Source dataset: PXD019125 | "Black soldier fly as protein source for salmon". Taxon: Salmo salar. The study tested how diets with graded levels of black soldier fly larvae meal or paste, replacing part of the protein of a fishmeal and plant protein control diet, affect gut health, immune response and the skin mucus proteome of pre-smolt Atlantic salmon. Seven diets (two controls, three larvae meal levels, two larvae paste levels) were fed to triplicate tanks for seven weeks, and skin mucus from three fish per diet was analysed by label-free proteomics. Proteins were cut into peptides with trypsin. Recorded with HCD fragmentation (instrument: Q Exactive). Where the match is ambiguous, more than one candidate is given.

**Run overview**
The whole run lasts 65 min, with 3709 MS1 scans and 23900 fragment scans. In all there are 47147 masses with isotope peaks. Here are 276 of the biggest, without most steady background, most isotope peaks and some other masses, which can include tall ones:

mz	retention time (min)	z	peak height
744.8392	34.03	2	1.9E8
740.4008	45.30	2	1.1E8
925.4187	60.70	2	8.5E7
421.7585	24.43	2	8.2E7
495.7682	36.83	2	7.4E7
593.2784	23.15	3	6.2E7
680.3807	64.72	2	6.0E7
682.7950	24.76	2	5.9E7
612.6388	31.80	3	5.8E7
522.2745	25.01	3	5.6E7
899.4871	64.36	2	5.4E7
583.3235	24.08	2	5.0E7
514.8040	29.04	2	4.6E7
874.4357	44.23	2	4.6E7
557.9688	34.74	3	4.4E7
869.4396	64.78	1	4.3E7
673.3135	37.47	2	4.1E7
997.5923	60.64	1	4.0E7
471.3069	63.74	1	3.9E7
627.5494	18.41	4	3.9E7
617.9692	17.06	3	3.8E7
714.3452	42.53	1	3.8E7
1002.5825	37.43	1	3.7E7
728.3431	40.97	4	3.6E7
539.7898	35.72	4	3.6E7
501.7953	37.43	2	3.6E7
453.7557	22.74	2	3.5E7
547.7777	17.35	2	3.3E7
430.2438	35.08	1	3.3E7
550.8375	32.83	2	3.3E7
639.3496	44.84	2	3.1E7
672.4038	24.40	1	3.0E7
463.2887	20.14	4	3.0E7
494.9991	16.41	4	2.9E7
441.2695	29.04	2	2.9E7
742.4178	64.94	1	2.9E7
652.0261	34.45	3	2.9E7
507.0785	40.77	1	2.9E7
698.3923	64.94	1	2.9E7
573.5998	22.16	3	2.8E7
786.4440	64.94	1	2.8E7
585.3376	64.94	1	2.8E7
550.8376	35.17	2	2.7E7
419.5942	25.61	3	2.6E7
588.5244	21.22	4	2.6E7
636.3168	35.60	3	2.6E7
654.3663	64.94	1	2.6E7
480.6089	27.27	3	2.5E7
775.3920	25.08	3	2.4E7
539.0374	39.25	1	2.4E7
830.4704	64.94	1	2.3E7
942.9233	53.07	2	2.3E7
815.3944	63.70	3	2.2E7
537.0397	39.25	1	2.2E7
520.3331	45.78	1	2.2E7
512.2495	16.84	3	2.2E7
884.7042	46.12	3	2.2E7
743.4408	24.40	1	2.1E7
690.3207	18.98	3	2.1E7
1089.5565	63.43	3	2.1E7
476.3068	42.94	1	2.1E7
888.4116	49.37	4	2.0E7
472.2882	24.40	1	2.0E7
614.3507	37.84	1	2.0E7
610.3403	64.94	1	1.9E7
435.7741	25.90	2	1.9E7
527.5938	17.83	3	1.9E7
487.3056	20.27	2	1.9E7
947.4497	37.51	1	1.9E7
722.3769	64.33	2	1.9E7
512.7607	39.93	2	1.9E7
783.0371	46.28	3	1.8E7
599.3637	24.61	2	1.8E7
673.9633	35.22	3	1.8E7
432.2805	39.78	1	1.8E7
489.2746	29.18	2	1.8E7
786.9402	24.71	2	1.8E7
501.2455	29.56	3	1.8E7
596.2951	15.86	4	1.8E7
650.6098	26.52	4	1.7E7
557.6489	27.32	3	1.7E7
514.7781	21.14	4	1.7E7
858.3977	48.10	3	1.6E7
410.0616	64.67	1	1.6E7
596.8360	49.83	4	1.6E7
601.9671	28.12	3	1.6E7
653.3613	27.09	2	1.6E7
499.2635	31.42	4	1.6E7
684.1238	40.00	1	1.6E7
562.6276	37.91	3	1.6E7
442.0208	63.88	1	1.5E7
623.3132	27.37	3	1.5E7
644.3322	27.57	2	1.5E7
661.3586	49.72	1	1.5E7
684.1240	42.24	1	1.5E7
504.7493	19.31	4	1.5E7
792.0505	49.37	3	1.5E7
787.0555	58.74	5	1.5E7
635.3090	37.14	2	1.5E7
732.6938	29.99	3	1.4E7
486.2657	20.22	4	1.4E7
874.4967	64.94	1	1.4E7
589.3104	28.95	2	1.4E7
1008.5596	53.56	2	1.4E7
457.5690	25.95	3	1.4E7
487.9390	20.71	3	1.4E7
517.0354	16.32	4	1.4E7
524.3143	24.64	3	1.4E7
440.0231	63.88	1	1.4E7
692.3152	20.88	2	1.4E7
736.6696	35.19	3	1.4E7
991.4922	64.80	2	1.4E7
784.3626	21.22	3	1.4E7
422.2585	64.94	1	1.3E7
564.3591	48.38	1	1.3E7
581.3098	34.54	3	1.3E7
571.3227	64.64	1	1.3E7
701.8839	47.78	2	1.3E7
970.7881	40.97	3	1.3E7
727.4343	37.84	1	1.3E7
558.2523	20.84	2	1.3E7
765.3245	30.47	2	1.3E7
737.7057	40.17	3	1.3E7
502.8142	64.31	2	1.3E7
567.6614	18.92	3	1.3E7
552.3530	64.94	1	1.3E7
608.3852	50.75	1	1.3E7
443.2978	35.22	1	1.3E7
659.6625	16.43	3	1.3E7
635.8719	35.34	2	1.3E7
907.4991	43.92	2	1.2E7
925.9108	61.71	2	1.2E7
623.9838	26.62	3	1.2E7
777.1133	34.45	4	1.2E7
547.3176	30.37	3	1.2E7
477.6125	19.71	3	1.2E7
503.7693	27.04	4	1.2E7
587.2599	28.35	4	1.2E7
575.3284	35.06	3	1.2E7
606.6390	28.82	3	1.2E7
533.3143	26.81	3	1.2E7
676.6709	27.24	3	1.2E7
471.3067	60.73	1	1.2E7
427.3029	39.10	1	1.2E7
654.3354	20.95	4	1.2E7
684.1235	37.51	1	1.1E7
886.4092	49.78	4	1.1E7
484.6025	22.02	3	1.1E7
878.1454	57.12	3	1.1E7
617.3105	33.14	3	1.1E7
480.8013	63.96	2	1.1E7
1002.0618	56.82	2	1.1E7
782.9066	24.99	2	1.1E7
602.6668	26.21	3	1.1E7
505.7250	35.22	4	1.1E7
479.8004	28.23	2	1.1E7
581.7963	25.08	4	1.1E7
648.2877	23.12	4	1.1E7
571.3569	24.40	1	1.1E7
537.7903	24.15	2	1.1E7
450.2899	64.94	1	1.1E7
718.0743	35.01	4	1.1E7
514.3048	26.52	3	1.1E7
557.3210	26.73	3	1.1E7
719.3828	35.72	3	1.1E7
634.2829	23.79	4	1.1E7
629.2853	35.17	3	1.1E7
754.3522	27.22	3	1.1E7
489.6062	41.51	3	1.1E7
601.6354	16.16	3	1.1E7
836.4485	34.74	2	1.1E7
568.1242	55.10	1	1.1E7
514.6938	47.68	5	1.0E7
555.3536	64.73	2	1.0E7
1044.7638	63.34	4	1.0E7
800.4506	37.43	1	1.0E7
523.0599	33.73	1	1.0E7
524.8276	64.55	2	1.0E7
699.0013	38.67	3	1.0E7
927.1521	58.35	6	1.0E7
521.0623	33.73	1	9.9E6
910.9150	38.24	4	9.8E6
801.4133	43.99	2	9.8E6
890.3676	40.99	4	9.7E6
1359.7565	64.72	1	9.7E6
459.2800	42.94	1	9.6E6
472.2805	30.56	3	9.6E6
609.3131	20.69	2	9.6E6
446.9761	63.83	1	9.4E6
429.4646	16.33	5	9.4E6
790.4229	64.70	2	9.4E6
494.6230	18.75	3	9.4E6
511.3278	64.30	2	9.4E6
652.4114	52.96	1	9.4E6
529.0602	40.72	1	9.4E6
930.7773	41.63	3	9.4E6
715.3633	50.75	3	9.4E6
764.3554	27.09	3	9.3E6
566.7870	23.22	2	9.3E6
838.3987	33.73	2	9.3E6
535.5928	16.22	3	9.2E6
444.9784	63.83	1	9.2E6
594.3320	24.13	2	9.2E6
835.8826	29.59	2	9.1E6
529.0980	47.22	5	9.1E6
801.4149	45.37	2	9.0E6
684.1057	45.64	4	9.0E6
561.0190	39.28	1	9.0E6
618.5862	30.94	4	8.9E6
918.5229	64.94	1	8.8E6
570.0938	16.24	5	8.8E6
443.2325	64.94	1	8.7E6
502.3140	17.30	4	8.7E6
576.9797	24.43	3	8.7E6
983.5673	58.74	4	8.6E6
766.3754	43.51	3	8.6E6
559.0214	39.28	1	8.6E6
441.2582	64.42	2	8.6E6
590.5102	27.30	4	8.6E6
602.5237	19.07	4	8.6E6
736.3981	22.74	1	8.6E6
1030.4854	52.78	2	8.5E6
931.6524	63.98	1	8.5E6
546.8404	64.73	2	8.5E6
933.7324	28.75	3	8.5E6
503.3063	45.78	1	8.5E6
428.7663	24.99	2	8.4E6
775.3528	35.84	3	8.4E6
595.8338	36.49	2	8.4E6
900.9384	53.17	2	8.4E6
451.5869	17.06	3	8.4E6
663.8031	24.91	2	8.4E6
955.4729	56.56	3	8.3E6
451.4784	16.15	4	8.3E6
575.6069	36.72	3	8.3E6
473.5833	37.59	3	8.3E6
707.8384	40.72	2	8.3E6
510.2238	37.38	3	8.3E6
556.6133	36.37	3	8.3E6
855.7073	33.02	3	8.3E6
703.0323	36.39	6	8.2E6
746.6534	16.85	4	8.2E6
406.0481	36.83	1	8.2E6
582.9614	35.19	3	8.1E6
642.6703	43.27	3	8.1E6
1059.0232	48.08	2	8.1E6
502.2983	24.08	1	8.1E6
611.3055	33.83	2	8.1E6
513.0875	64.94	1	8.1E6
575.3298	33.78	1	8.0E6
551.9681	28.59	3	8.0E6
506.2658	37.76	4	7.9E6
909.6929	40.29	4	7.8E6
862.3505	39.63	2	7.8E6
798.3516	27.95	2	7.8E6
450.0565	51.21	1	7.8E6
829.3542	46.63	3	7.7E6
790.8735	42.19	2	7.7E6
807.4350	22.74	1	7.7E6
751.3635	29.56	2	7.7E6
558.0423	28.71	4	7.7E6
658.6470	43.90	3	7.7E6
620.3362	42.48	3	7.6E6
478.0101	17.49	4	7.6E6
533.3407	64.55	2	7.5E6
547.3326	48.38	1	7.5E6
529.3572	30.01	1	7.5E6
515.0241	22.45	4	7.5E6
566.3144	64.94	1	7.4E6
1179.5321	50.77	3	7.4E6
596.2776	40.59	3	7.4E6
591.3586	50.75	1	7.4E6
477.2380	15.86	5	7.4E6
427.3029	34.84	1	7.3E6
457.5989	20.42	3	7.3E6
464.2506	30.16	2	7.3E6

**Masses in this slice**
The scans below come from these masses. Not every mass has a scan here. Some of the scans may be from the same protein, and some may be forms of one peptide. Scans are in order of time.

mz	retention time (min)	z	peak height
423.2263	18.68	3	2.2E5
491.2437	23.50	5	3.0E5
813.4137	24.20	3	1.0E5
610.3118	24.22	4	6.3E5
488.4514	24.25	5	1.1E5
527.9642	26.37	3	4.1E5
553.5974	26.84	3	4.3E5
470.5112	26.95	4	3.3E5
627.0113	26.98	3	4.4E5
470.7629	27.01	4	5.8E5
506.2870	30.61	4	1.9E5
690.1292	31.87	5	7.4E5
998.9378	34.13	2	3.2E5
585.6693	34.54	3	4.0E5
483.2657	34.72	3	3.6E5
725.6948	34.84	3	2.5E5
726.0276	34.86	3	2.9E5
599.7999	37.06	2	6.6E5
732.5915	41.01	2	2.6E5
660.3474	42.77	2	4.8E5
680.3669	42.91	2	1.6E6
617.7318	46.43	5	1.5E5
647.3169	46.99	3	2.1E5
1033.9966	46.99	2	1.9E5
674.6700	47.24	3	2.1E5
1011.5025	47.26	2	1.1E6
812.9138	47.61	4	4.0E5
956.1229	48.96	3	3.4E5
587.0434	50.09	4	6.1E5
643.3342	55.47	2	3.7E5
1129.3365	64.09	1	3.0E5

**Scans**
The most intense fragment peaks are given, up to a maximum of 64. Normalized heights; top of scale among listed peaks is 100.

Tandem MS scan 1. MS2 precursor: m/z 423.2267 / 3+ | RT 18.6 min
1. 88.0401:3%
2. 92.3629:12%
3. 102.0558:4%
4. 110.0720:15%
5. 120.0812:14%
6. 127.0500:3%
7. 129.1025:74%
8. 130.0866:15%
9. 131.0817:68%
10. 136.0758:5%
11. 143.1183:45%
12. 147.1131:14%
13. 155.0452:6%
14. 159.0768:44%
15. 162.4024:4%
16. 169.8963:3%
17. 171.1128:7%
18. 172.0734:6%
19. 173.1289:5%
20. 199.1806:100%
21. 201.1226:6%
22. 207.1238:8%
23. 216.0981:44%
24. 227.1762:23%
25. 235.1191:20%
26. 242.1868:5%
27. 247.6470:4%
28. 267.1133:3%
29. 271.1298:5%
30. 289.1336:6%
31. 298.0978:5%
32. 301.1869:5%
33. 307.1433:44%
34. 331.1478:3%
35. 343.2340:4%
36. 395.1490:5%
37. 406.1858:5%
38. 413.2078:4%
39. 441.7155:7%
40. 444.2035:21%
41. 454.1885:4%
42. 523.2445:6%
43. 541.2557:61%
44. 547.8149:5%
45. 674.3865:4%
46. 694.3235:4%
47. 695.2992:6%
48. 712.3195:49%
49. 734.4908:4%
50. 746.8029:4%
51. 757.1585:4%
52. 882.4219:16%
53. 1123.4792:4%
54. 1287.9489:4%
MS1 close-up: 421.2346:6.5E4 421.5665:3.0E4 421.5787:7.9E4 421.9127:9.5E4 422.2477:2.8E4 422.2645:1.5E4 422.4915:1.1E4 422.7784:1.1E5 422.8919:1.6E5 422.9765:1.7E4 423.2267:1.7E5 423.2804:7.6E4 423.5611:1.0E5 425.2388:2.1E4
Leading candidate: LLSAGLGNPHC(+57.02)K isolated at M+1 (toss-up); alternatively LISAGLGNPHC(+57.02)K isolated at M+1 (toss-up)
The sequence fits with Ile and with Leu.
Protein: NACHT, LRR and PYD domains-containing protein 12-like (LOC106591106, A0ABM3EWS3)
Fragment matches, assuming the first: 110.0720 -> Imm-H; 129.1025 -> y(1)-18; 130.0866 -> y(1)-17; 131.0817 -> internal SA-28; 143.1183 -> internal GL-28; 147.1131 -> y(1); 159.0768 -> internal SA; 171.1128 -> internal GL; 172.0734 -> internal GN; 173.1289 -> internal LS-28; 199.1806 -> a(2); 201.1226 -> internal LS; 207.1238 -> internal PH-28; 216.0981 -> internal SAG; 227.1762 -> b(2); 235.1191 -> internal PH; 271.1298 -> y(4)^2+; 289.1336 -> y(2)-18; 298.0978 -> internal HC(+57.02); 307.1433 -> y(2); 395.1490 -> internal PHC(+57.02); 406.1858 -> internal GNPH; 413.2078 -> y(7)^2+; 441.7155 -> y(8)^2+; 444.2035 -> y(3); 523.2445 -> y(4)-18; 541.2557 -> y(4); 695.2992 -> y(6)-17; 712.3195 -> y(6); 882.4219 -> y(8)

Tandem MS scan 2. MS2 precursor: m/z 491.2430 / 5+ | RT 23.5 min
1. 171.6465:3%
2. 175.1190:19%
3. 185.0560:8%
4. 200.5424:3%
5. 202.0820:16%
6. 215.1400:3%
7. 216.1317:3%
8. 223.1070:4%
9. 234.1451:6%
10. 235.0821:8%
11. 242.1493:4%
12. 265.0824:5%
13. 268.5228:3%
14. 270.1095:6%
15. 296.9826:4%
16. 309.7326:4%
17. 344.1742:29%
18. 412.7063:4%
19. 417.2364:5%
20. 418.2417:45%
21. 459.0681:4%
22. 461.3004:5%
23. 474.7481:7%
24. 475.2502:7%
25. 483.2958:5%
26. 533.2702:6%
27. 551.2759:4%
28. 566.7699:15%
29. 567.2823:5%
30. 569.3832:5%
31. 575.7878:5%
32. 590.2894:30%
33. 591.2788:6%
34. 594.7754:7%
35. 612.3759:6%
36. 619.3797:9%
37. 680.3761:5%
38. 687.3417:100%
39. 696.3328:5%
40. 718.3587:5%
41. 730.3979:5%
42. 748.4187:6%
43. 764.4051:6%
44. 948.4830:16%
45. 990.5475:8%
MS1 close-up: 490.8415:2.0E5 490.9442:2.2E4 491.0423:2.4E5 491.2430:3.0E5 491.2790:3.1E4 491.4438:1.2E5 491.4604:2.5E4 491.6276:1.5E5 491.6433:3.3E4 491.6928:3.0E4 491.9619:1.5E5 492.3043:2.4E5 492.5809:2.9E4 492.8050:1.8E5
Leading candidate: SNPSHLRELDLSYNHPGDSGVR isolated at M+2 (very likely)
Protein: NACHT, LRR and PYD domains-containing protein 12-like (LOC106591106, A0ABM3EWS3)
Fragment matches: 175.1190 -> y(1); 185.0560 -> b(2)-17; 202.0820 -> b(2); 270.1095 -> internal PGD; 344.1742 -> y(7)^2+; 412.7063 -> y(8)^2+; 418.2417 -> y(4); 533.2702 -> y(5); 566.7699 -> b(10)-17^2+; 590.2894 -> y(6); 594.7754 -> y(11)^2+; 687.3417 -> y(7)

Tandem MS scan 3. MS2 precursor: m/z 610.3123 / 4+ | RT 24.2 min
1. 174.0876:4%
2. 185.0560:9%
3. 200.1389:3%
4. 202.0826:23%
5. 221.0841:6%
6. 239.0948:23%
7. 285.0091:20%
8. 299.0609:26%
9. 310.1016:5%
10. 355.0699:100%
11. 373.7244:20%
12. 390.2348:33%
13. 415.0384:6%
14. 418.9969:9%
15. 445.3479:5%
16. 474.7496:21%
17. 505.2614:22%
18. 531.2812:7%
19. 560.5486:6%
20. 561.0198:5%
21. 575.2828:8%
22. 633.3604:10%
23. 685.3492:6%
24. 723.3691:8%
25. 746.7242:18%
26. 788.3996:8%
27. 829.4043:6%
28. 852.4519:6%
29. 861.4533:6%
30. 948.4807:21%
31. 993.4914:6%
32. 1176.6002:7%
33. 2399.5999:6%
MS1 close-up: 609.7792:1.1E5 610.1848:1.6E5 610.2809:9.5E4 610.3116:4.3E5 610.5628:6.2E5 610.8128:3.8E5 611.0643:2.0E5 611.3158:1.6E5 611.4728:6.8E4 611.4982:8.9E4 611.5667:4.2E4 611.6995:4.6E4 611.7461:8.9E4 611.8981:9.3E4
Leading candidate: SNPSHLRELDLSNNDLKDSGVK (very likely)
Protein: NACHT, LRR and PYD domains-containing protein 12-like (LOC106591106, A0ABM3EWS3)
Fragment matches: 174.0876 -> a(2); 185.0560 -> b(2)-17; 202.0826 -> b(2); 373.7244 -> y(7)^2+; 390.2348 -> y(4); 505.2614 -> y(5); 575.2828 -> b(10)^2+; 633.3604 -> y(6); 723.3691 -> b(13)-18^2+; 861.4533 -> y(8); 1176.6002 -> y(11)

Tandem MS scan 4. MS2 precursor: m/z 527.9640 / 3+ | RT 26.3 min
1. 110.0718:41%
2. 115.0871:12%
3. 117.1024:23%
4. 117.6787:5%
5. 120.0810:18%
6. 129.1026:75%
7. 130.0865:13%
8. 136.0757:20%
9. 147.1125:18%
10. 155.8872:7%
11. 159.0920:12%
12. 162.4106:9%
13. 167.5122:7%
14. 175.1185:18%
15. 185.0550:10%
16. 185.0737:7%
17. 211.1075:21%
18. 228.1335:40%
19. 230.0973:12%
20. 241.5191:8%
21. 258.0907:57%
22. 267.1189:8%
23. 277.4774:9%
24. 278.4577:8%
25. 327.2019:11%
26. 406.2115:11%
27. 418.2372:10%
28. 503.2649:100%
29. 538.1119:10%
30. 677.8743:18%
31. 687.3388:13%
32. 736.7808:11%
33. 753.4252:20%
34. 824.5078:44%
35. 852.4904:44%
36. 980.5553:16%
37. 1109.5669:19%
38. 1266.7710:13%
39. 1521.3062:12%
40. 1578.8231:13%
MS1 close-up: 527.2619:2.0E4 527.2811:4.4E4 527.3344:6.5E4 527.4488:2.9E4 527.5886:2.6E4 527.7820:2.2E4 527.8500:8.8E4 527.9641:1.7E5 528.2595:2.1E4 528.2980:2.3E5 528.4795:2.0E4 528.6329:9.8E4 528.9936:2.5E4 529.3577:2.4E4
Leading candidate: VQVLERSPAVPC(+57.02)VK (very likely)
Protein: Elongation factor 1-delta isoform X1 (eef1da, A0A1S3M0W7)
Fragment matches: 129.1026 -> y(1)-18; 130.0865 -> y(1)-17; 147.1125 -> y(1); 211.1075 -> b(2)-17; 228.1335 -> b(2); 327.2019 -> b(3); 406.2115 -> y(3); 503.2649 -> y(4); 677.8743 -> y(12)^2+; 980.5553 -> b(9)

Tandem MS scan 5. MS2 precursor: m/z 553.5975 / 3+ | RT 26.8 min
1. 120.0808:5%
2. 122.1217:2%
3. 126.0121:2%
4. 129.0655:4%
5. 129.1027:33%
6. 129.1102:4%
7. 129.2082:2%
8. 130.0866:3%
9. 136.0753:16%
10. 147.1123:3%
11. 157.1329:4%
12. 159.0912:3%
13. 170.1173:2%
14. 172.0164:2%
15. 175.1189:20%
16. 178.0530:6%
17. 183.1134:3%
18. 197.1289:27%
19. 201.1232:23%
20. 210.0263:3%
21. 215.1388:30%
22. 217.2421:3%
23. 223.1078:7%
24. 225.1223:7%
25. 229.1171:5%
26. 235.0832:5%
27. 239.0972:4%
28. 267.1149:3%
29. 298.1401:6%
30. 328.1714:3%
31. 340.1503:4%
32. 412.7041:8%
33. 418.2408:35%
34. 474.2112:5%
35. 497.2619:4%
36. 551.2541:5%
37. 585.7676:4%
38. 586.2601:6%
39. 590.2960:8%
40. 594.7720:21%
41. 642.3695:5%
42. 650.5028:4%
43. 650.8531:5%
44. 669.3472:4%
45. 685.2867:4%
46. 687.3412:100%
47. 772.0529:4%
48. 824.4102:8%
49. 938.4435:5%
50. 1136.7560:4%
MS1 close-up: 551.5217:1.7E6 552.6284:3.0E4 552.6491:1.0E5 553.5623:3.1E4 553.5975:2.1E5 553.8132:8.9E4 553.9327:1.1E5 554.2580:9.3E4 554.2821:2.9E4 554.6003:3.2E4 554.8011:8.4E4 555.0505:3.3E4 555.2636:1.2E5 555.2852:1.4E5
Leading candidate: ELDLSYNHPGDSGVR (near certain)
Protein: NACHT, LRR and PYD domains-containing protein 12-like (LOC106591106, A0ABM3EWS3)
Fragment matches: 136.0753 -> Imm-Y; 175.1189 -> y(1); 183.1134 -> internal LS-18; 201.1232 -> internal LS; 215.1388 -> a(2); 225.1223 -> b(2)-18; 229.1171 -> internal LD; 340.1503 -> b(3)-18; 412.7041 -> y(8)^2+; 418.2408 -> y(4); 551.2541 -> y(10)^2+; 585.7676 -> y(11)-18^2+; 586.2601 -> y(11)-17^2+; 594.7720 -> y(11)^2+; 687.3412 -> y(7); 938.4435 -> y(9)

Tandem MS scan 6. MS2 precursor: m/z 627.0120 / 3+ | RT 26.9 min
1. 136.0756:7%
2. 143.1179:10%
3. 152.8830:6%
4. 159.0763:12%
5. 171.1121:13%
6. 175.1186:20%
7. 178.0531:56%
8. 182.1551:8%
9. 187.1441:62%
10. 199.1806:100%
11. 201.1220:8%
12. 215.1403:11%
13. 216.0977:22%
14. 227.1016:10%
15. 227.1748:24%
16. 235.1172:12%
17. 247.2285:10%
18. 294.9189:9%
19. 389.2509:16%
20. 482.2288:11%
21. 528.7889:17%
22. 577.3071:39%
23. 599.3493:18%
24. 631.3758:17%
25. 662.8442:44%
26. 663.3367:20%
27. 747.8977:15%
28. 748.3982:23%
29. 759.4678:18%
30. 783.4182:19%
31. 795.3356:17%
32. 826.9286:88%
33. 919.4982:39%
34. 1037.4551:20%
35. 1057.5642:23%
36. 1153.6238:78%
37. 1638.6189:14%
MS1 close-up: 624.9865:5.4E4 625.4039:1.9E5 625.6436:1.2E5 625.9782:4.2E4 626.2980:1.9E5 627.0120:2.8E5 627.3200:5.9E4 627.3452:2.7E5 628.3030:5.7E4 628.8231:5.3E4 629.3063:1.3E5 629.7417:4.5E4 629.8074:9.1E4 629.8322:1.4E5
Leading candidate: LLSAGLGNPHC(+57.02)KLETLR (near certain)
Protein: NACHT, LRR and PYD domains-containing protein 12-like (LOC106591106, A0ABM3EWS3)
Fragment matches: 143.1179 -> internal GL-28; 159.0763 -> internal SA; 171.1121 -> internal GL; 175.1186 -> y(1); 187.1441 -> internal TL-28; 199.1806 -> a(2); 201.1220 -> internal LS; 215.1403 -> internal TL; 216.0977 -> internal SAG; 227.1748 -> b(2); 235.1172 -> internal PH; 389.2509 -> y(3); 528.7889 -> y(8)^2+; 577.3071 -> y(9)^2+; 631.3758 -> y(5); 662.8442 -> y(11)^2+; 747.8977 -> y(13)^2+; 748.3982 -> y(13)^2+ iso1; 759.4678 -> y(6); 783.4182 -> y(14)^2+; 826.9286 -> y(15)^2+; 919.4982 -> y(7); 1153.6238 -> y(9)

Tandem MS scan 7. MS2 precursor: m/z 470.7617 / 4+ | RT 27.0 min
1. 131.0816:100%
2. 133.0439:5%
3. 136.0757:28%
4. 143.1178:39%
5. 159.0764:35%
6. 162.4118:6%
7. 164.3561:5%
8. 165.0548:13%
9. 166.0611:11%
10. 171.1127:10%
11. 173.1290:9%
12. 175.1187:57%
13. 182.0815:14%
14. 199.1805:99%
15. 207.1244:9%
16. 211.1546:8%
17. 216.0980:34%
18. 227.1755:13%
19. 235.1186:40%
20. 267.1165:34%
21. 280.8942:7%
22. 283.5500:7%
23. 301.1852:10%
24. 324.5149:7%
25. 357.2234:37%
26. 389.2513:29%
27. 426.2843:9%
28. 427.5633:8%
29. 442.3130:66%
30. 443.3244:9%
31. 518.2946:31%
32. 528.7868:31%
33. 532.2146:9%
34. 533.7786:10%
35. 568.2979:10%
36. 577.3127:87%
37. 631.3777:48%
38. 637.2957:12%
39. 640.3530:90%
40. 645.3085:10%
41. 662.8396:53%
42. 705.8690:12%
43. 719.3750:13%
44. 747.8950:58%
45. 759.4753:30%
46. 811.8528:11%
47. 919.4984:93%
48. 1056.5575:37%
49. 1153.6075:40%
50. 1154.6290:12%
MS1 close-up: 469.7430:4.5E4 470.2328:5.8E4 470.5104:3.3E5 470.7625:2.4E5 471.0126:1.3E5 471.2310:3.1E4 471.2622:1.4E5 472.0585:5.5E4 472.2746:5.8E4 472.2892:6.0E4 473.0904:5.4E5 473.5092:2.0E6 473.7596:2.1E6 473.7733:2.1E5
Leading candidate: LLSAGLGNPHC(+57.02)KLETLR isolated at M+1 (near certain)
Protein: NACHT, LRR and PYD domains-containing protein 12-like (LOC106591106, A0ABM3EWS3)
Fragment matches: 131.0816 -> internal SA-28; 133.0439 -> Imm-C(cam); 143.1178 -> internal GL-28; 159.0764 -> internal SA; 171.1127 -> internal GL; 175.1187 -> y(1); 199.1805 -> a(2); 207.1244 -> internal PH-28; 216.0980 -> internal SAG; 227.1755 -> b(2); 235.1186 -> internal PH; 389.2513 -> y(3); 518.2946 -> y(4); 528.7868 -> y(8)^2+; 568.2979 -> y(9)-18^2+; 577.3127 -> y(9)^2+; 631.3777 -> y(5); 662.8396 -> y(11)^2+; 719.3750 -> y(12)^2+; 747.8950 -> y(13)^2+; 759.4753 -> y(6); 919.4984 -> y(7); 1056.5575 -> y(8); 1153.6075 -> y(9)

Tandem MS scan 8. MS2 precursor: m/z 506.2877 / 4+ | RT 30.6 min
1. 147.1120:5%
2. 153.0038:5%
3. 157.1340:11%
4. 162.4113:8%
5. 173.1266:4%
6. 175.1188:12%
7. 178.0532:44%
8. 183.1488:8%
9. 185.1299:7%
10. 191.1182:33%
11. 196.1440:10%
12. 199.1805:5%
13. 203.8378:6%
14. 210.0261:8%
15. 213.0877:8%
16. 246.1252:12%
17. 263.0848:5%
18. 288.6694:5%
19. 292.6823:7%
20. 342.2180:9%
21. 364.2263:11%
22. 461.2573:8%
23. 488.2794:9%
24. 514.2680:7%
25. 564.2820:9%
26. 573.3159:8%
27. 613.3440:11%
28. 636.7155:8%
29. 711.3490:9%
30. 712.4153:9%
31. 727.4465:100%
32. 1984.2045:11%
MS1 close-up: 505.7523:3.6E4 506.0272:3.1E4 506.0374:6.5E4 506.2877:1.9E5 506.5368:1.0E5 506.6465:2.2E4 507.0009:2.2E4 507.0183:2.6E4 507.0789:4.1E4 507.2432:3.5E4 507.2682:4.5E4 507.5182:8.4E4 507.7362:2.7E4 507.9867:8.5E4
Leading candidate: no confident match

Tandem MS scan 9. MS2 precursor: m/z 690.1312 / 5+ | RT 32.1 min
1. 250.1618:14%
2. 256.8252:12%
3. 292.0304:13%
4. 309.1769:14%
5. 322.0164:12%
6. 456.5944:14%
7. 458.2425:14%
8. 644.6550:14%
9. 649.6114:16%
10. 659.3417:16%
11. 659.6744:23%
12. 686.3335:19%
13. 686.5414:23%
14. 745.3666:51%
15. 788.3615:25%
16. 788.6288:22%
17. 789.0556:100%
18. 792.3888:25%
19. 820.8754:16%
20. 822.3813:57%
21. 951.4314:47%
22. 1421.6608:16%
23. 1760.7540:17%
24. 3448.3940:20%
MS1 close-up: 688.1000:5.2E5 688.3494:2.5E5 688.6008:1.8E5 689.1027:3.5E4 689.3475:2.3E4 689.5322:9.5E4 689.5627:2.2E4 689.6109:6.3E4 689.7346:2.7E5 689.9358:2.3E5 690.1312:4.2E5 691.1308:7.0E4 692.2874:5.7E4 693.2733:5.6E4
Leading candidate: unidentified

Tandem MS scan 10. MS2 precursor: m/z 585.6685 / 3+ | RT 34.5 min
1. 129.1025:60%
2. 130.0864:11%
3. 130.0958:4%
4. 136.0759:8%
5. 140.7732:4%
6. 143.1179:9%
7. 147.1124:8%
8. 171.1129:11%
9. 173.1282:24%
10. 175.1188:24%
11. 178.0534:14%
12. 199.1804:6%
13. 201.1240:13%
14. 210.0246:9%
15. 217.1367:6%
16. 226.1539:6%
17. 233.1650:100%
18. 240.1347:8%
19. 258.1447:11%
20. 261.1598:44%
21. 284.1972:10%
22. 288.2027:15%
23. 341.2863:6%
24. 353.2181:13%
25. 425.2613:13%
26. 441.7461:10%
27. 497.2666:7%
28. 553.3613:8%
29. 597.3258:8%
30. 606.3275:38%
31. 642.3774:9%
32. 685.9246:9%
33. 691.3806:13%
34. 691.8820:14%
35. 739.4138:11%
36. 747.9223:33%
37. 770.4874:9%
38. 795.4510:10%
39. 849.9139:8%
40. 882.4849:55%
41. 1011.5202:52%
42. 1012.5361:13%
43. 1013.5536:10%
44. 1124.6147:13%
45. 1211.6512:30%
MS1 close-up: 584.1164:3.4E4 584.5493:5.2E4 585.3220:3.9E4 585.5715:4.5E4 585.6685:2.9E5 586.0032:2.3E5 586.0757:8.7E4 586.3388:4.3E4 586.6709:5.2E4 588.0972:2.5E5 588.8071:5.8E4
Leading candidate: FLLGLSLESNQKHLR (near certain)
Protein: NACHT, LRR and PYD domains-containing protein 12-like (LOC106591106, A0ABM3EWS3)
Fragment matches: 143.1179 -> internal LG-28; 171.1129 -> internal LG; 173.1282 -> internal LS-28; 175.1188 -> y(1); 201.1240 -> internal LS; 233.1650 -> a(2); 240.1347 -> internal GLS-18; 258.1447 -> internal GLS; 261.1598 -> b(2); 284.1972 -> internal LLG; 288.2027 -> y(2); 425.2613 -> y(3); 441.7461 -> y(7)^2+; 497.2666 -> y(8)-18^2+; 553.3613 -> y(4); 597.3258 -> y(10)-18^2+; 606.3275 -> y(10)^2+; 691.3806 -> y(12)^2+; 691.8820 -> y(12)^2+ iso1; 739.4138 -> y(13)-17^2+; 747.9223 -> y(13)^2+; 795.4510 -> y(6); 882.4849 -> y(7); 1124.6147 -> y(9); 1211.6512 -> y(10)

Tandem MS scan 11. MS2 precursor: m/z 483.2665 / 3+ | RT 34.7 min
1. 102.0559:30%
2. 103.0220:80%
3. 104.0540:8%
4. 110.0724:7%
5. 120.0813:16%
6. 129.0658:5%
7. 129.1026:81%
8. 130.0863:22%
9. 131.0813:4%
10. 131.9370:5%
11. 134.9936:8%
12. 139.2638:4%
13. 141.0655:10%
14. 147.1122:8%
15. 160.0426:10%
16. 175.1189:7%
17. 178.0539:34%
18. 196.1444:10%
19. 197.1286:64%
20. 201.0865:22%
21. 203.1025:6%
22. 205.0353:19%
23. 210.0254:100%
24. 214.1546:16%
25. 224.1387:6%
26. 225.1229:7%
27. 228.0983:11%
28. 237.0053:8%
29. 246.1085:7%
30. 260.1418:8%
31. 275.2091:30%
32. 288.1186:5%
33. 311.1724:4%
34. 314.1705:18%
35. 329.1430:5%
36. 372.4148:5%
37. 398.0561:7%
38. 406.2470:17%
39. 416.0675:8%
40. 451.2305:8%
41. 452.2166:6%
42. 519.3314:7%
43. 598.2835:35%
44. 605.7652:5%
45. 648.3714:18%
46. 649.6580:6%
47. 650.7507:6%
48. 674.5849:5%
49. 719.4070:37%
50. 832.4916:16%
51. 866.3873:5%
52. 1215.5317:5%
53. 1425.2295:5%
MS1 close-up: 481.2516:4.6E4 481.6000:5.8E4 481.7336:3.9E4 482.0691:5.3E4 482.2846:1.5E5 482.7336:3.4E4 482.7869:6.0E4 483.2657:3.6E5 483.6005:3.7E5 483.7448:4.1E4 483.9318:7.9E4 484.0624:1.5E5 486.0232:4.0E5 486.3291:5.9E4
Leading candidate: QLSGTELAELMKK (near certain)
Protein: S100-A5 (S10A5, B5XGM0)
Fragment matches: 102.0559 -> Imm-E; 104.0540 -> Imm-M; 129.1026 -> y(1)-18; 130.0863 -> y(1)-17; 147.1122 -> y(1); 214.1546 -> a(2); 224.1387 -> b(2)-18; 225.1229 -> b(2)-17; 228.0983 -> internal SGT-18; 246.1085 -> internal SGT; 275.2091 -> y(2); 288.1186 -> internal GTE; 311.1724 -> b(3)-18; 314.1705 -> internal ELA; 406.2470 -> y(3); 519.3314 -> y(4); 598.2835 -> b(6)-18; 648.3714 -> y(5); 719.4070 -> y(6); 832.4916 -> y(7)

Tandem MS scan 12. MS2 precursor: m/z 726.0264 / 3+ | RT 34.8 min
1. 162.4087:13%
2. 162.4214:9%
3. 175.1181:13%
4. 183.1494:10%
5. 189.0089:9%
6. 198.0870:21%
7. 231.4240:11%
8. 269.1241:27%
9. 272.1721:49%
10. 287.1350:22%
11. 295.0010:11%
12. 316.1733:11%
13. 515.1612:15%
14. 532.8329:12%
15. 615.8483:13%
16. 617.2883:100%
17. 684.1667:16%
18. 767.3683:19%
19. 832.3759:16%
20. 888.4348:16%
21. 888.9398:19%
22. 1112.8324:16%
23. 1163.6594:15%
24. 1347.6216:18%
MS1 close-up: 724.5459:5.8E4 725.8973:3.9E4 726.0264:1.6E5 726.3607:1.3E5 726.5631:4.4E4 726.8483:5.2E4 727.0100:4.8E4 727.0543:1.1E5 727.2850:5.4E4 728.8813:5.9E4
Leading candidate: GGTAILESVSSEGKELPGC(+57.02)AGR isolated at M+1 (very likely)
Protein: N-acylglucosamine 2-epimerase (renbp, A0A1S3LKV4)
Fragment matches: 175.1181 -> y(1); 198.0870 -> b(3)-18; 269.1241 -> b(4)-18; 287.1350 -> b(4); 617.2883 -> y(6); 767.3683 -> y(15)^2+; 888.4348 -> y(17)^2+; 888.9398 -> y(17)^2+ iso1; 1347.6216 -> y(13)

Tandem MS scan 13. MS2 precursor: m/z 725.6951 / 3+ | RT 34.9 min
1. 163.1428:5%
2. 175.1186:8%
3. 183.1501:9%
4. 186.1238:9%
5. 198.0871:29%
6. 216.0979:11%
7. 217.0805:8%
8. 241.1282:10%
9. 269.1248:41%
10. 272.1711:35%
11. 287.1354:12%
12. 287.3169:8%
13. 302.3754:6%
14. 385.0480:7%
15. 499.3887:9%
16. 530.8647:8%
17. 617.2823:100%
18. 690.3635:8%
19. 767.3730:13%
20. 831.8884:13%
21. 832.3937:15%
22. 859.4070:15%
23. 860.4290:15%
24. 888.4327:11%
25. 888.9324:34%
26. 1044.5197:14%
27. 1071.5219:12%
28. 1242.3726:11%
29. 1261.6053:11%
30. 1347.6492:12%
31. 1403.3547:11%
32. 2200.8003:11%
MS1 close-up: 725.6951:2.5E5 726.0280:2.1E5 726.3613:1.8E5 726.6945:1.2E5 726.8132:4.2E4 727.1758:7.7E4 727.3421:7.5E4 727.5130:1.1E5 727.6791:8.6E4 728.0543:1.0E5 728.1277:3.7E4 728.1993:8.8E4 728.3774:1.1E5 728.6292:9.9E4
Leading candidate: GGTAILESVSSEGKELPGC(+57.02)AGR (very likely)
Protein: N-acylglucosamine 2-epimerase (renbp, A0A1S3LKV4)
Fragment matches: 175.1186 -> y(1); 186.1238 -> internal GK; 198.0871 -> b(3)-18; 216.0979 -> b(3); 217.0805 -> internal ES; 269.1248 -> b(4)-18; 287.1354 -> b(4); 617.2823 -> y(6); 767.3730 -> y(15)^2+; 831.8884 -> y(16)^2+; 832.3937 -> y(16)^2+ iso1; 859.4070 -> y(8); 888.4327 -> y(17)^2+; 1044.5197 -> y(10)

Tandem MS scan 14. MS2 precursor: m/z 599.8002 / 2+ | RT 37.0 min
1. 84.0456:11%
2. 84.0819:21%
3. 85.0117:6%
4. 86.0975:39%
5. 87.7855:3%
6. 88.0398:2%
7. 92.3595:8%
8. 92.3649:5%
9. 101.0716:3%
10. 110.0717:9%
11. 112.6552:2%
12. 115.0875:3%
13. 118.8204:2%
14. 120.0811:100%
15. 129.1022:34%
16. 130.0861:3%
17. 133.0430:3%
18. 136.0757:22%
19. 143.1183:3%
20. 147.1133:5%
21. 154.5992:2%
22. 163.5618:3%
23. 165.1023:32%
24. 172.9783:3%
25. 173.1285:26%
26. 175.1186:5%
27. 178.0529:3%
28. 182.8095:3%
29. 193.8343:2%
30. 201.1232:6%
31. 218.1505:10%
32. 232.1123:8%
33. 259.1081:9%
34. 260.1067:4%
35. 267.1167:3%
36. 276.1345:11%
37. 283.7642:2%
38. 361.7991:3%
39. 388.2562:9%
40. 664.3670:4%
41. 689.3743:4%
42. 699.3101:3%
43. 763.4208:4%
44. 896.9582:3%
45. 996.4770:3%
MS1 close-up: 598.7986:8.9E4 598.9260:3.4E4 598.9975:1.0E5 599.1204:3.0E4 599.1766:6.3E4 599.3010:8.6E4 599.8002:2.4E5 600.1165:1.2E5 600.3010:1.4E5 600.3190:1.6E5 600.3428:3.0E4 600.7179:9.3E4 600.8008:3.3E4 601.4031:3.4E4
Leading candidate: FQC(+57.02)VFEGIAK (near certain)
Protein: NACHT, LRR and PYD domains-containing protein 12-like (LOC106591106, A0ABM3EWS3)
Fragment matches: 84.0456 -> Imm-E-18; 84.0819 -> Imm-K-17; 86.0975 -> Imm-L/I; 101.0716 -> Imm-Q; 120.0811 -> Imm-F; 129.1022 -> y(1)-18; 130.0861 -> y(1)-17; 133.0430 -> Imm-C(cam); 147.1133 -> y(1); 201.1232 -> y(2)-17; 218.1505 -> y(2); 232.1123 -> internal C(+57.02)V-28; 259.1081 -> b(2)-17; 260.1067 -> internal C(+57.02)V; 276.1345 -> b(2); 388.2562 -> y(4); 664.3670 -> y(6)

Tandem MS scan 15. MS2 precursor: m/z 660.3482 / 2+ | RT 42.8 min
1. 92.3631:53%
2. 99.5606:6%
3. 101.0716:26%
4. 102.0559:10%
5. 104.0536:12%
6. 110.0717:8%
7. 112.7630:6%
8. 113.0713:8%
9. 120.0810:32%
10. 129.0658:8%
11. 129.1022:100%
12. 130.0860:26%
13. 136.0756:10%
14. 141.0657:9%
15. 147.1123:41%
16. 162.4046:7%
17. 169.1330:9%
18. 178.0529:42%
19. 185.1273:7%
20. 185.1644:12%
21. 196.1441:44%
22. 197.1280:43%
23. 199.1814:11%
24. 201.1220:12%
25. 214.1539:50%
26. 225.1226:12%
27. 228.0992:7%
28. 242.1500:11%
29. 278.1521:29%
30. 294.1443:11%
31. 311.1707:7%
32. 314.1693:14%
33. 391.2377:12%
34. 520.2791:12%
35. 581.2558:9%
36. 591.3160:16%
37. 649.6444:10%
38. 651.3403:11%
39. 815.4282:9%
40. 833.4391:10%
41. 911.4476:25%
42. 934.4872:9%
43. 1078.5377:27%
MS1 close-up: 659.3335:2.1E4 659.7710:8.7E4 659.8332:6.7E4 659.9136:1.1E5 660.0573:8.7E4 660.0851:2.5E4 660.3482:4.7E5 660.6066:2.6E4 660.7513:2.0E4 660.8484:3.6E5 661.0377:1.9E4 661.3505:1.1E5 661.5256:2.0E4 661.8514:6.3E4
Against scan 11, this peptide measures about 128.10 Da lighter. The peaks in common include scan 11's y(1). Moved by the same mass: that scan's y(3) to 278.1521 (y(2) here), y(4) to 391.2377 (y(3) here), y(5) to 520.2791 (y(4) here), y(6) to 591.3160 (y(5) here).
Leading candidate: QLSGTELAELMK (near certain)
Protein: S100-A5 (S10A5, B5XGM0)
Fragment matches: 101.0716 -> a(1); 102.0559 -> Imm-E; 104.0536 -> Imm-M; 129.1022 -> y(1)-18; 130.0860 -> y(1)-17; 147.1123 -> y(1); 185.1273 -> internal LA; 201.1220 -> internal LS; 214.1539 -> a(2); 225.1226 -> b(2)-17; 242.1500 -> b(2); 278.1521 -> y(2); 311.1707 -> b(3)-18; 314.1693 -> internal ELA; 391.2377 -> y(3); 520.2791 -> y(4); 591.3160 -> y(5); 651.3403 -> precursor-18^2+; 815.4282 -> y(7)-18; 833.4391 -> y(7); 911.4476 -> b(9)-18; 934.4872 -> y(8); 1078.5377 -> y(10)

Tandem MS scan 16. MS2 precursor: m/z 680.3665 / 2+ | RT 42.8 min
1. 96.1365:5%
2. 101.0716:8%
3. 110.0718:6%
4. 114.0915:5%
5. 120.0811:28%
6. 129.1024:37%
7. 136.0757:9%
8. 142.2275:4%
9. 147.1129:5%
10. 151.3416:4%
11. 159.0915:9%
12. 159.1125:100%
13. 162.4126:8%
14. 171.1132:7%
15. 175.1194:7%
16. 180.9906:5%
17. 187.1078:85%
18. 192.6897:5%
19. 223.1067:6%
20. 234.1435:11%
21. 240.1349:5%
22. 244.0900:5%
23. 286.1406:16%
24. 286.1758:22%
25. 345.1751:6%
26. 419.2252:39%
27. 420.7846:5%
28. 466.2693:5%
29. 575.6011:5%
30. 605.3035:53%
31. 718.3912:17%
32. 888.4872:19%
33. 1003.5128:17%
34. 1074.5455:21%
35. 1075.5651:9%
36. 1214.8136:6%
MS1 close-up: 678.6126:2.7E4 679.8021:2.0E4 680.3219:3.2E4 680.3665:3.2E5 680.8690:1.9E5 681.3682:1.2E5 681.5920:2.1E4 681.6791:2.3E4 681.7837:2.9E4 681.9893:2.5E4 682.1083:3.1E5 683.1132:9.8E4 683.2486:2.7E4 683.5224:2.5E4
Leading candidate: SVVADGLLWGQSK (near certain)
Protein: Elongation factor 1-delta isoform X1 (eef1da, A0A1S3M0W7)
Fragment matches: 101.0716 -> Imm-Q; 129.1024 -> y(1)-18; 147.1129 -> y(1); 159.0915 -> Imm-W; 159.1125 -> a(2); 171.1132 -> internal VA; 187.1078 -> b(2); 234.1435 -> y(2); 286.1406 -> internal VAD; 286.1758 -> b(3); 345.1751 -> y(3)-17; 419.2252 -> y(4); 605.3035 -> y(5); 718.3912 -> y(6); 888.4872 -> y(8); 1003.5128 -> y(9); 1074.5455 -> y(10)

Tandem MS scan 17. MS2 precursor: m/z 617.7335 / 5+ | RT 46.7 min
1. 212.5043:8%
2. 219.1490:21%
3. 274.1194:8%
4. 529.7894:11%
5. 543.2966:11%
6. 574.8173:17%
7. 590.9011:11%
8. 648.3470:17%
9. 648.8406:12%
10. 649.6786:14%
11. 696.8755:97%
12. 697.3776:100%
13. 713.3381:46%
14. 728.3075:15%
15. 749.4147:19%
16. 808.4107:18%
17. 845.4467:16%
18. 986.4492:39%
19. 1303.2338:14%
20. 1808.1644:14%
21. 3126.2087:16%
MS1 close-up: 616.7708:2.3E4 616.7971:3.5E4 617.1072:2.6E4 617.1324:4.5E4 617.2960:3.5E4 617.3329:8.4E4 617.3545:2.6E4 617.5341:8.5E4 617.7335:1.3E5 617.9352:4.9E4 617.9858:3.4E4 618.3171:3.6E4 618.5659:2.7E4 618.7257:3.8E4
Leading candidate: not identified

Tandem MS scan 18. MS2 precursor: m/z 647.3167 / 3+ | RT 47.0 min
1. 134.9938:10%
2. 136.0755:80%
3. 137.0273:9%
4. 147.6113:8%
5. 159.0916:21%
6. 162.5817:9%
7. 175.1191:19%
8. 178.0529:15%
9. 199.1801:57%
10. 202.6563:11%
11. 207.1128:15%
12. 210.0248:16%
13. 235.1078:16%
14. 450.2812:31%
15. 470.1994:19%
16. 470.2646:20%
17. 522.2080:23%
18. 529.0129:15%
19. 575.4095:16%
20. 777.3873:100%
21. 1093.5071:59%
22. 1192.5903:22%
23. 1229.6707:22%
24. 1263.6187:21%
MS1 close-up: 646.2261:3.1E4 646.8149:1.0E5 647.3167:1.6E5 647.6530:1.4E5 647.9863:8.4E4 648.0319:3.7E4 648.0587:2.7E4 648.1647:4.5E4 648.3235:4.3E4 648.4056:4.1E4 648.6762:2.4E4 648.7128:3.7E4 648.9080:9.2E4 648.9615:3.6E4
Leading candidate: ILDGMFAVC(+57.02)GVPDDKFR (very likely)
Protein: histidine--tRNA ligase (hars, A0A1S3STY2)
Fragment matches: 175.1191 -> y(1); 199.1801 -> a(2); 450.2812 -> y(3); 777.3873 -> y(6); 1093.5071 -> y(9); 1263.6187 -> y(11)

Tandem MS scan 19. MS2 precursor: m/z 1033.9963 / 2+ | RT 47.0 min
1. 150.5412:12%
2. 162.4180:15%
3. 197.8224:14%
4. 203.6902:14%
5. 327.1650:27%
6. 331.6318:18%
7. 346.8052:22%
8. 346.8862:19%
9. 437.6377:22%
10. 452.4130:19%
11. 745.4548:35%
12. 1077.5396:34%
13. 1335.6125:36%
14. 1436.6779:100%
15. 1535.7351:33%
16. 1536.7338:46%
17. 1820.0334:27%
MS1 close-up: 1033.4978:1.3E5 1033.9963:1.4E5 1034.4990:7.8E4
Leading candidate: LSGC(+57.02)LVTEEGC(+57.02)DSLVSALR isolated at M+1 (very likely)
Protein: a variant or close relative of NACHT, LRR and PYD domains-containing protein 12-like (LOC106591106, A0ABM3EWS3)
Fragment matches: 745.4548 -> y(7); 1077.5396 -> y(10); 1335.6125 -> y(12); 1436.6779 -> y(13); 1535.7351 -> y(14); 1536.7338 -> y(14) iso1

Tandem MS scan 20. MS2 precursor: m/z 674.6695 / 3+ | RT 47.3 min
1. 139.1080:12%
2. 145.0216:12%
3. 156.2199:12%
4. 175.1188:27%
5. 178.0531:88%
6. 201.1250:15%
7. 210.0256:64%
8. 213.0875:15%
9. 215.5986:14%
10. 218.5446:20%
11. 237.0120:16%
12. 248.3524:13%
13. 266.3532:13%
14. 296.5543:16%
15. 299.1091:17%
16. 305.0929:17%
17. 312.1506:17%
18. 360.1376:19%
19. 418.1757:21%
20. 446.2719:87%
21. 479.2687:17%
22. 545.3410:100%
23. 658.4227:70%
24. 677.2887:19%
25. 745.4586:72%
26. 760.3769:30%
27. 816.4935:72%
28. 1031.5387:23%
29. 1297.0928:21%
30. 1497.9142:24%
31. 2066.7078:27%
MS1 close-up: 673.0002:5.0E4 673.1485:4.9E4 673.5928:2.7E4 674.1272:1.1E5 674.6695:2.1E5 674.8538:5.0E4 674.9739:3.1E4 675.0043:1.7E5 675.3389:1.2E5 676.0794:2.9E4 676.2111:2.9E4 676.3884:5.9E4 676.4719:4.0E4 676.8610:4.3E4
Leading candidate: LSGC(+57.02)LVTEEGC(+57.02)ASLVSALR (very likely)
Protein: a variant or close relative of NACHT, LRR and PYD domains-containing protein 12-like (LOC106591106, A0ABM3EWS3)
Fragment matches: 175.1188 -> y(1); 201.1250 -> b(2); 305.0929 -> internal SGC(+57.02); 360.1376 -> internal TEE; 418.1757 -> b(4); 446.2719 -> y(4); 545.3410 -> y(5); 658.4227 -> y(6); 745.4586 -> y(7); 816.4935 -> y(8)

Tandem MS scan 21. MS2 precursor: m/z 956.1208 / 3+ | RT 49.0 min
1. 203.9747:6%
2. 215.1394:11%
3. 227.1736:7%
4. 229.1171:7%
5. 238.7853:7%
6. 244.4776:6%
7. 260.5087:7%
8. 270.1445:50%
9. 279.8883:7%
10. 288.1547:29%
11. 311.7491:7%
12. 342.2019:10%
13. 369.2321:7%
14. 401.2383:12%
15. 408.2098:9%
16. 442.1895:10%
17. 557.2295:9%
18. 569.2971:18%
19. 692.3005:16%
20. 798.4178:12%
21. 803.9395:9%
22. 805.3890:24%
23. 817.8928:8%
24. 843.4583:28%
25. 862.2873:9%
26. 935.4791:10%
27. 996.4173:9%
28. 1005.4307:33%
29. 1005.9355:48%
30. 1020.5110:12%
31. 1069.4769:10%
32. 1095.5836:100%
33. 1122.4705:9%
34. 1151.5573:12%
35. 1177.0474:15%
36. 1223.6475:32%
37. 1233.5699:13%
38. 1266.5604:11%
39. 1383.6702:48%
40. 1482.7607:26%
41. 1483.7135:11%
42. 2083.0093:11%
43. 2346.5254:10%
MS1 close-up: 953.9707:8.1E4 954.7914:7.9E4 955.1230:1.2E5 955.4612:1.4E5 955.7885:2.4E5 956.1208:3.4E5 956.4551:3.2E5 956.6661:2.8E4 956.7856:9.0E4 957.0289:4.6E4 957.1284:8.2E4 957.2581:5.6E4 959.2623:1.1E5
Leading candidate: SSILLDVKPWDDETDM(+15.99)AKLEEC(+57.02)VR isolated at M+1 (likely); alternatively SSILLDVKPWDDETDMSKLEEC(+57.02)VR isolated at M+1 (long shot)
Another sequence also explains some of the peaks.
Protein: Uncharacterized protein isoform X2 (LOC106584198, A0ABM3DTE9), if the peptide is right
Fragment matches, assuming the first: 270.1445 -> b(3)-18; 288.1547 -> b(3); 342.2019 -> internal LLD; 401.2383 -> b(4); 692.3005 -> y(5); 805.3890 -> y(6); 996.4173 -> y(16)-18^2+; 1005.4307 -> y(16)^2+; 1005.9355 -> y(16)^2+ iso1; 1069.4769 -> y(17)^2+; 1151.5573 -> y(9)

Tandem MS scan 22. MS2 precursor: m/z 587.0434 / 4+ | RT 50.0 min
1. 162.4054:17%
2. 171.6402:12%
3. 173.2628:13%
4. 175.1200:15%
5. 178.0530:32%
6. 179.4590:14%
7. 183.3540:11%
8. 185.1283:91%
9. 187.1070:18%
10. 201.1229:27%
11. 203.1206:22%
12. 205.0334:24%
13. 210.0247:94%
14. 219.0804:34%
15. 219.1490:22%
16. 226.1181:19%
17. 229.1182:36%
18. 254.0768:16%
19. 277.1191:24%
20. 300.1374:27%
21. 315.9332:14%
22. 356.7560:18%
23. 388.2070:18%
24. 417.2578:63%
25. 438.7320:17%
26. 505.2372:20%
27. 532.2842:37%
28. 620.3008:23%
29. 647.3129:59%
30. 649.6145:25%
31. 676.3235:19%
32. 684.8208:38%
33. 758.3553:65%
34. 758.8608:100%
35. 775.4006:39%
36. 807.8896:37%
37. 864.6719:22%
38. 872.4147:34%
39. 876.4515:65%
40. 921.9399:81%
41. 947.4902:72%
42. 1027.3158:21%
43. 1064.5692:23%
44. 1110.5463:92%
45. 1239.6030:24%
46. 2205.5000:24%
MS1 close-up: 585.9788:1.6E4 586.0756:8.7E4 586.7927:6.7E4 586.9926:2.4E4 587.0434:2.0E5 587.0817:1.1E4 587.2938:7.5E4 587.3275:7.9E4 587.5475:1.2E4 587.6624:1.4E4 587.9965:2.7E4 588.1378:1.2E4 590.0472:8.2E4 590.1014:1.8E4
Leading candidate: AIVSMVEVFEEYATKDDKNR isolated at M+1 (near certain)
Protein: S100-A5 (S10A5, B5XGM0)
Fragment matches: 175.1200 -> y(1); 185.1283 -> b(2); 187.1070 -> internal VS; 201.1229 -> internal VE-28; 219.0804 -> internal SM; 229.1182 -> internal VE; 277.1191 -> internal FE; 388.2070 -> y(6)^2+; 417.2578 -> y(3); 438.7320 -> y(7)^2+; 532.2842 -> y(4); 620.3008 -> y(10)^2+; 647.3129 -> y(5); 684.8208 -> y(11)^2+; 758.3553 -> y(12)^2+; 758.8608 -> y(12)^2+ iso1; 775.4006 -> y(6); 807.8896 -> y(13)^2+; 872.4147 -> y(14)^2+; 876.4515 -> y(7); 921.9399 -> y(15)^2+; 947.4902 -> y(8); 1110.5463 -> y(9); 1239.6030 -> y(10)

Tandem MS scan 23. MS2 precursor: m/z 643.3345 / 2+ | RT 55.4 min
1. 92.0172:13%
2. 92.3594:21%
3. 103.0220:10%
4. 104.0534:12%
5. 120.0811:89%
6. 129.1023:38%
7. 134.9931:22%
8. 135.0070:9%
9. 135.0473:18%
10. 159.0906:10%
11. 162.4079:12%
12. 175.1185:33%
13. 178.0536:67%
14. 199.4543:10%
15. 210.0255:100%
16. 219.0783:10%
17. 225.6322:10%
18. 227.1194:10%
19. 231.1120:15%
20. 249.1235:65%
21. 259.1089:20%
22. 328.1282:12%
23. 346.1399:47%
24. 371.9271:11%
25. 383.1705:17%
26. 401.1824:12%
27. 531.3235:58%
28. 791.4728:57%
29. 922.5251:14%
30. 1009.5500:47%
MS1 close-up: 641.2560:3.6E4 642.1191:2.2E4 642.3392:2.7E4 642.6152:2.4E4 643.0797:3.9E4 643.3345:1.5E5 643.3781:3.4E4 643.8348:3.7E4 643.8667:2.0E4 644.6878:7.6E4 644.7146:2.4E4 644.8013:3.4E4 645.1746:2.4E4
Leading candidate: EFSMFLATLAR (near certain)
Protein: S100-A5 (S10A5, B5XGM0)
Fragment matches: 104.0534 -> Imm-M; 120.0811 -> Imm-F; 175.1185 -> y(1); 219.0783 -> internal SM; 249.1235 -> a(2); 259.1089 -> b(2)-18; 346.1399 -> b(3)-18; 531.3235 -> y(5); 791.4728 -> y(7); 922.5251 -> y(8); 1009.5500 -> y(9)

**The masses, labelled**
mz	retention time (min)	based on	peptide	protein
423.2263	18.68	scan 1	LLSAGLGNPHC(+57.02)K isolated at M+1 (I or L uncertain)	NACHT, LRR and PYD domains-containing protein 12-like (A0ABM3EWS3)
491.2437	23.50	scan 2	SNPSHLRELDLSYNHPGDSGVR isolated at M+2	NACHT, LRR and PYD domains-containing protein 12-like (A0ABM3EWS3)
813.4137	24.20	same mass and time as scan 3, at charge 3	SNPSHLRELDLSNNDLKDSGVK	NACHT, LRR and PYD domains-containing protein 12-like (A0ABM3EWS3)
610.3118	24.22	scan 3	SNPSHLRELDLSNNDLKDSGVK	NACHT, LRR and PYD domains-containing protein 12-like (A0ABM3EWS3)
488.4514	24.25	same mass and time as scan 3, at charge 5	SNPSHLRELDLSNNDLKDSGVK	NACHT, LRR and PYD domains-containing protein 12-like (A0ABM3EWS3)
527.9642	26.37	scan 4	VQVLERSPAVPC(+57.02)VK	eef1da
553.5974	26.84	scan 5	ELDLSYNHPGDSGVR	NACHT, LRR and PYD domains-containing protein 12-like (A0ABM3EWS3)
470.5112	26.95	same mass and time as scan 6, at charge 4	LLSAGLGNPHC(+57.02)KLETLR	NACHT, LRR and PYD domains-containing protein 12-like (A0ABM3EWS3)
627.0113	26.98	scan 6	LLSAGLGNPHC(+57.02)KLETLR	NACHT, LRR and PYD domains-containing protein 12-like (A0ABM3EWS3)
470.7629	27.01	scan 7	LLSAGLGNPHC(+57.02)KLETLR isolated at M+1	NACHT, LRR and PYD domains-containing protein 12-like (A0ABM3EWS3)
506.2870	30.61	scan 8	unlabelled	-
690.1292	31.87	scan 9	unlabelled	-
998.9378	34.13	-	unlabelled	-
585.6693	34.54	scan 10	FLLGLSLESNQKHLR	NACHT, LRR and PYD domains-containing protein 12-like (A0ABM3EWS3)
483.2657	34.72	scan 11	QLSGTELAELMKK	S10A5
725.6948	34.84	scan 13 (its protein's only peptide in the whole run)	GGTAILESVSSEGKELPGC(+57.02)AGR	renbp (rests on one peptide)
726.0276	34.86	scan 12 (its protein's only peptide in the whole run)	GGTAILESVSSEGKELPGC(+57.02)AGR isolated at M+1	renbp (rests on one peptide)
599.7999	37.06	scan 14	FQC(+57.02)VFEGIAK	NACHT, LRR and PYD domains-containing protein 12-like (A0ABM3EWS3)
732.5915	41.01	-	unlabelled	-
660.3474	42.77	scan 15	QLSGTELAELMK	S10A5
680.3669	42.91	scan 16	SVVADGLLWGQSK	eef1da
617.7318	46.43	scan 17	unlabelled	-
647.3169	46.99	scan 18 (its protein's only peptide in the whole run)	ILDGMFAVC(+57.02)GVPDDKFR	hars (rests on one peptide)
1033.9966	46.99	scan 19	LSGC(+57.02)LVTEEGC(+57.02)DSLVSALR isolated at M+1	a variant or close relative of NACHT, LRR and PYD domains-containing protein 12-like (A0ABM3EWS3)
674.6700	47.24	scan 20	LSGC(+57.02)LVTEEGC(+57.02)ASLVSALR	a variant or close relative of NACHT, LRR and PYD domains-containing protein 12-like (A0ABM3EWS3)
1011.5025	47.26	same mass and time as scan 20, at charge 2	LSGC(+57.02)LVTEEGC(+57.02)ASLVSALR	a variant or close relative of NACHT, LRR and PYD domains-containing protein 12-like (A0ABM3EWS3)
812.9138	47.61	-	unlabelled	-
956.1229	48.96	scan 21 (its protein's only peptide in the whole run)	SSILLDVKPWDDETDM(+15.99)AKLEEC(+57.02)VR isolated at M+1 (uncertain)	Uncharacterized protein isoform X2 (A0ABM3DTE9), if the peptide is right (rests on one peptide)
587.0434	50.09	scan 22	AIVSMVEVFEEYATKDDKNR isolated at M+1	S10A5
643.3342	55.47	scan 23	EFSMFLATLAR	S10A5
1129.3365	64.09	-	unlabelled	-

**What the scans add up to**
- Scans 1, 2, 3, 5, 6, 7, 10, 14, 19 and 20: 9 peptides of NACHT, LRR and PYD domains-containing protein 12-like (LOC106591106, A0ABM3EWS3) or of its close relatives.
- Scans 4 and 16: 2 peptides of Elongation factor 1-delta isoform X1 (eef1da, A0A1S3M0W7). These scans cover residues 102-115 and 193-205 of its 254 residues.
- Scans 11, 15, 22 and 23: 4 peptides of S100-A5 (S10A5, B5XGM0). These scans cover residues 7-39 and 74-84 of its 104 residues.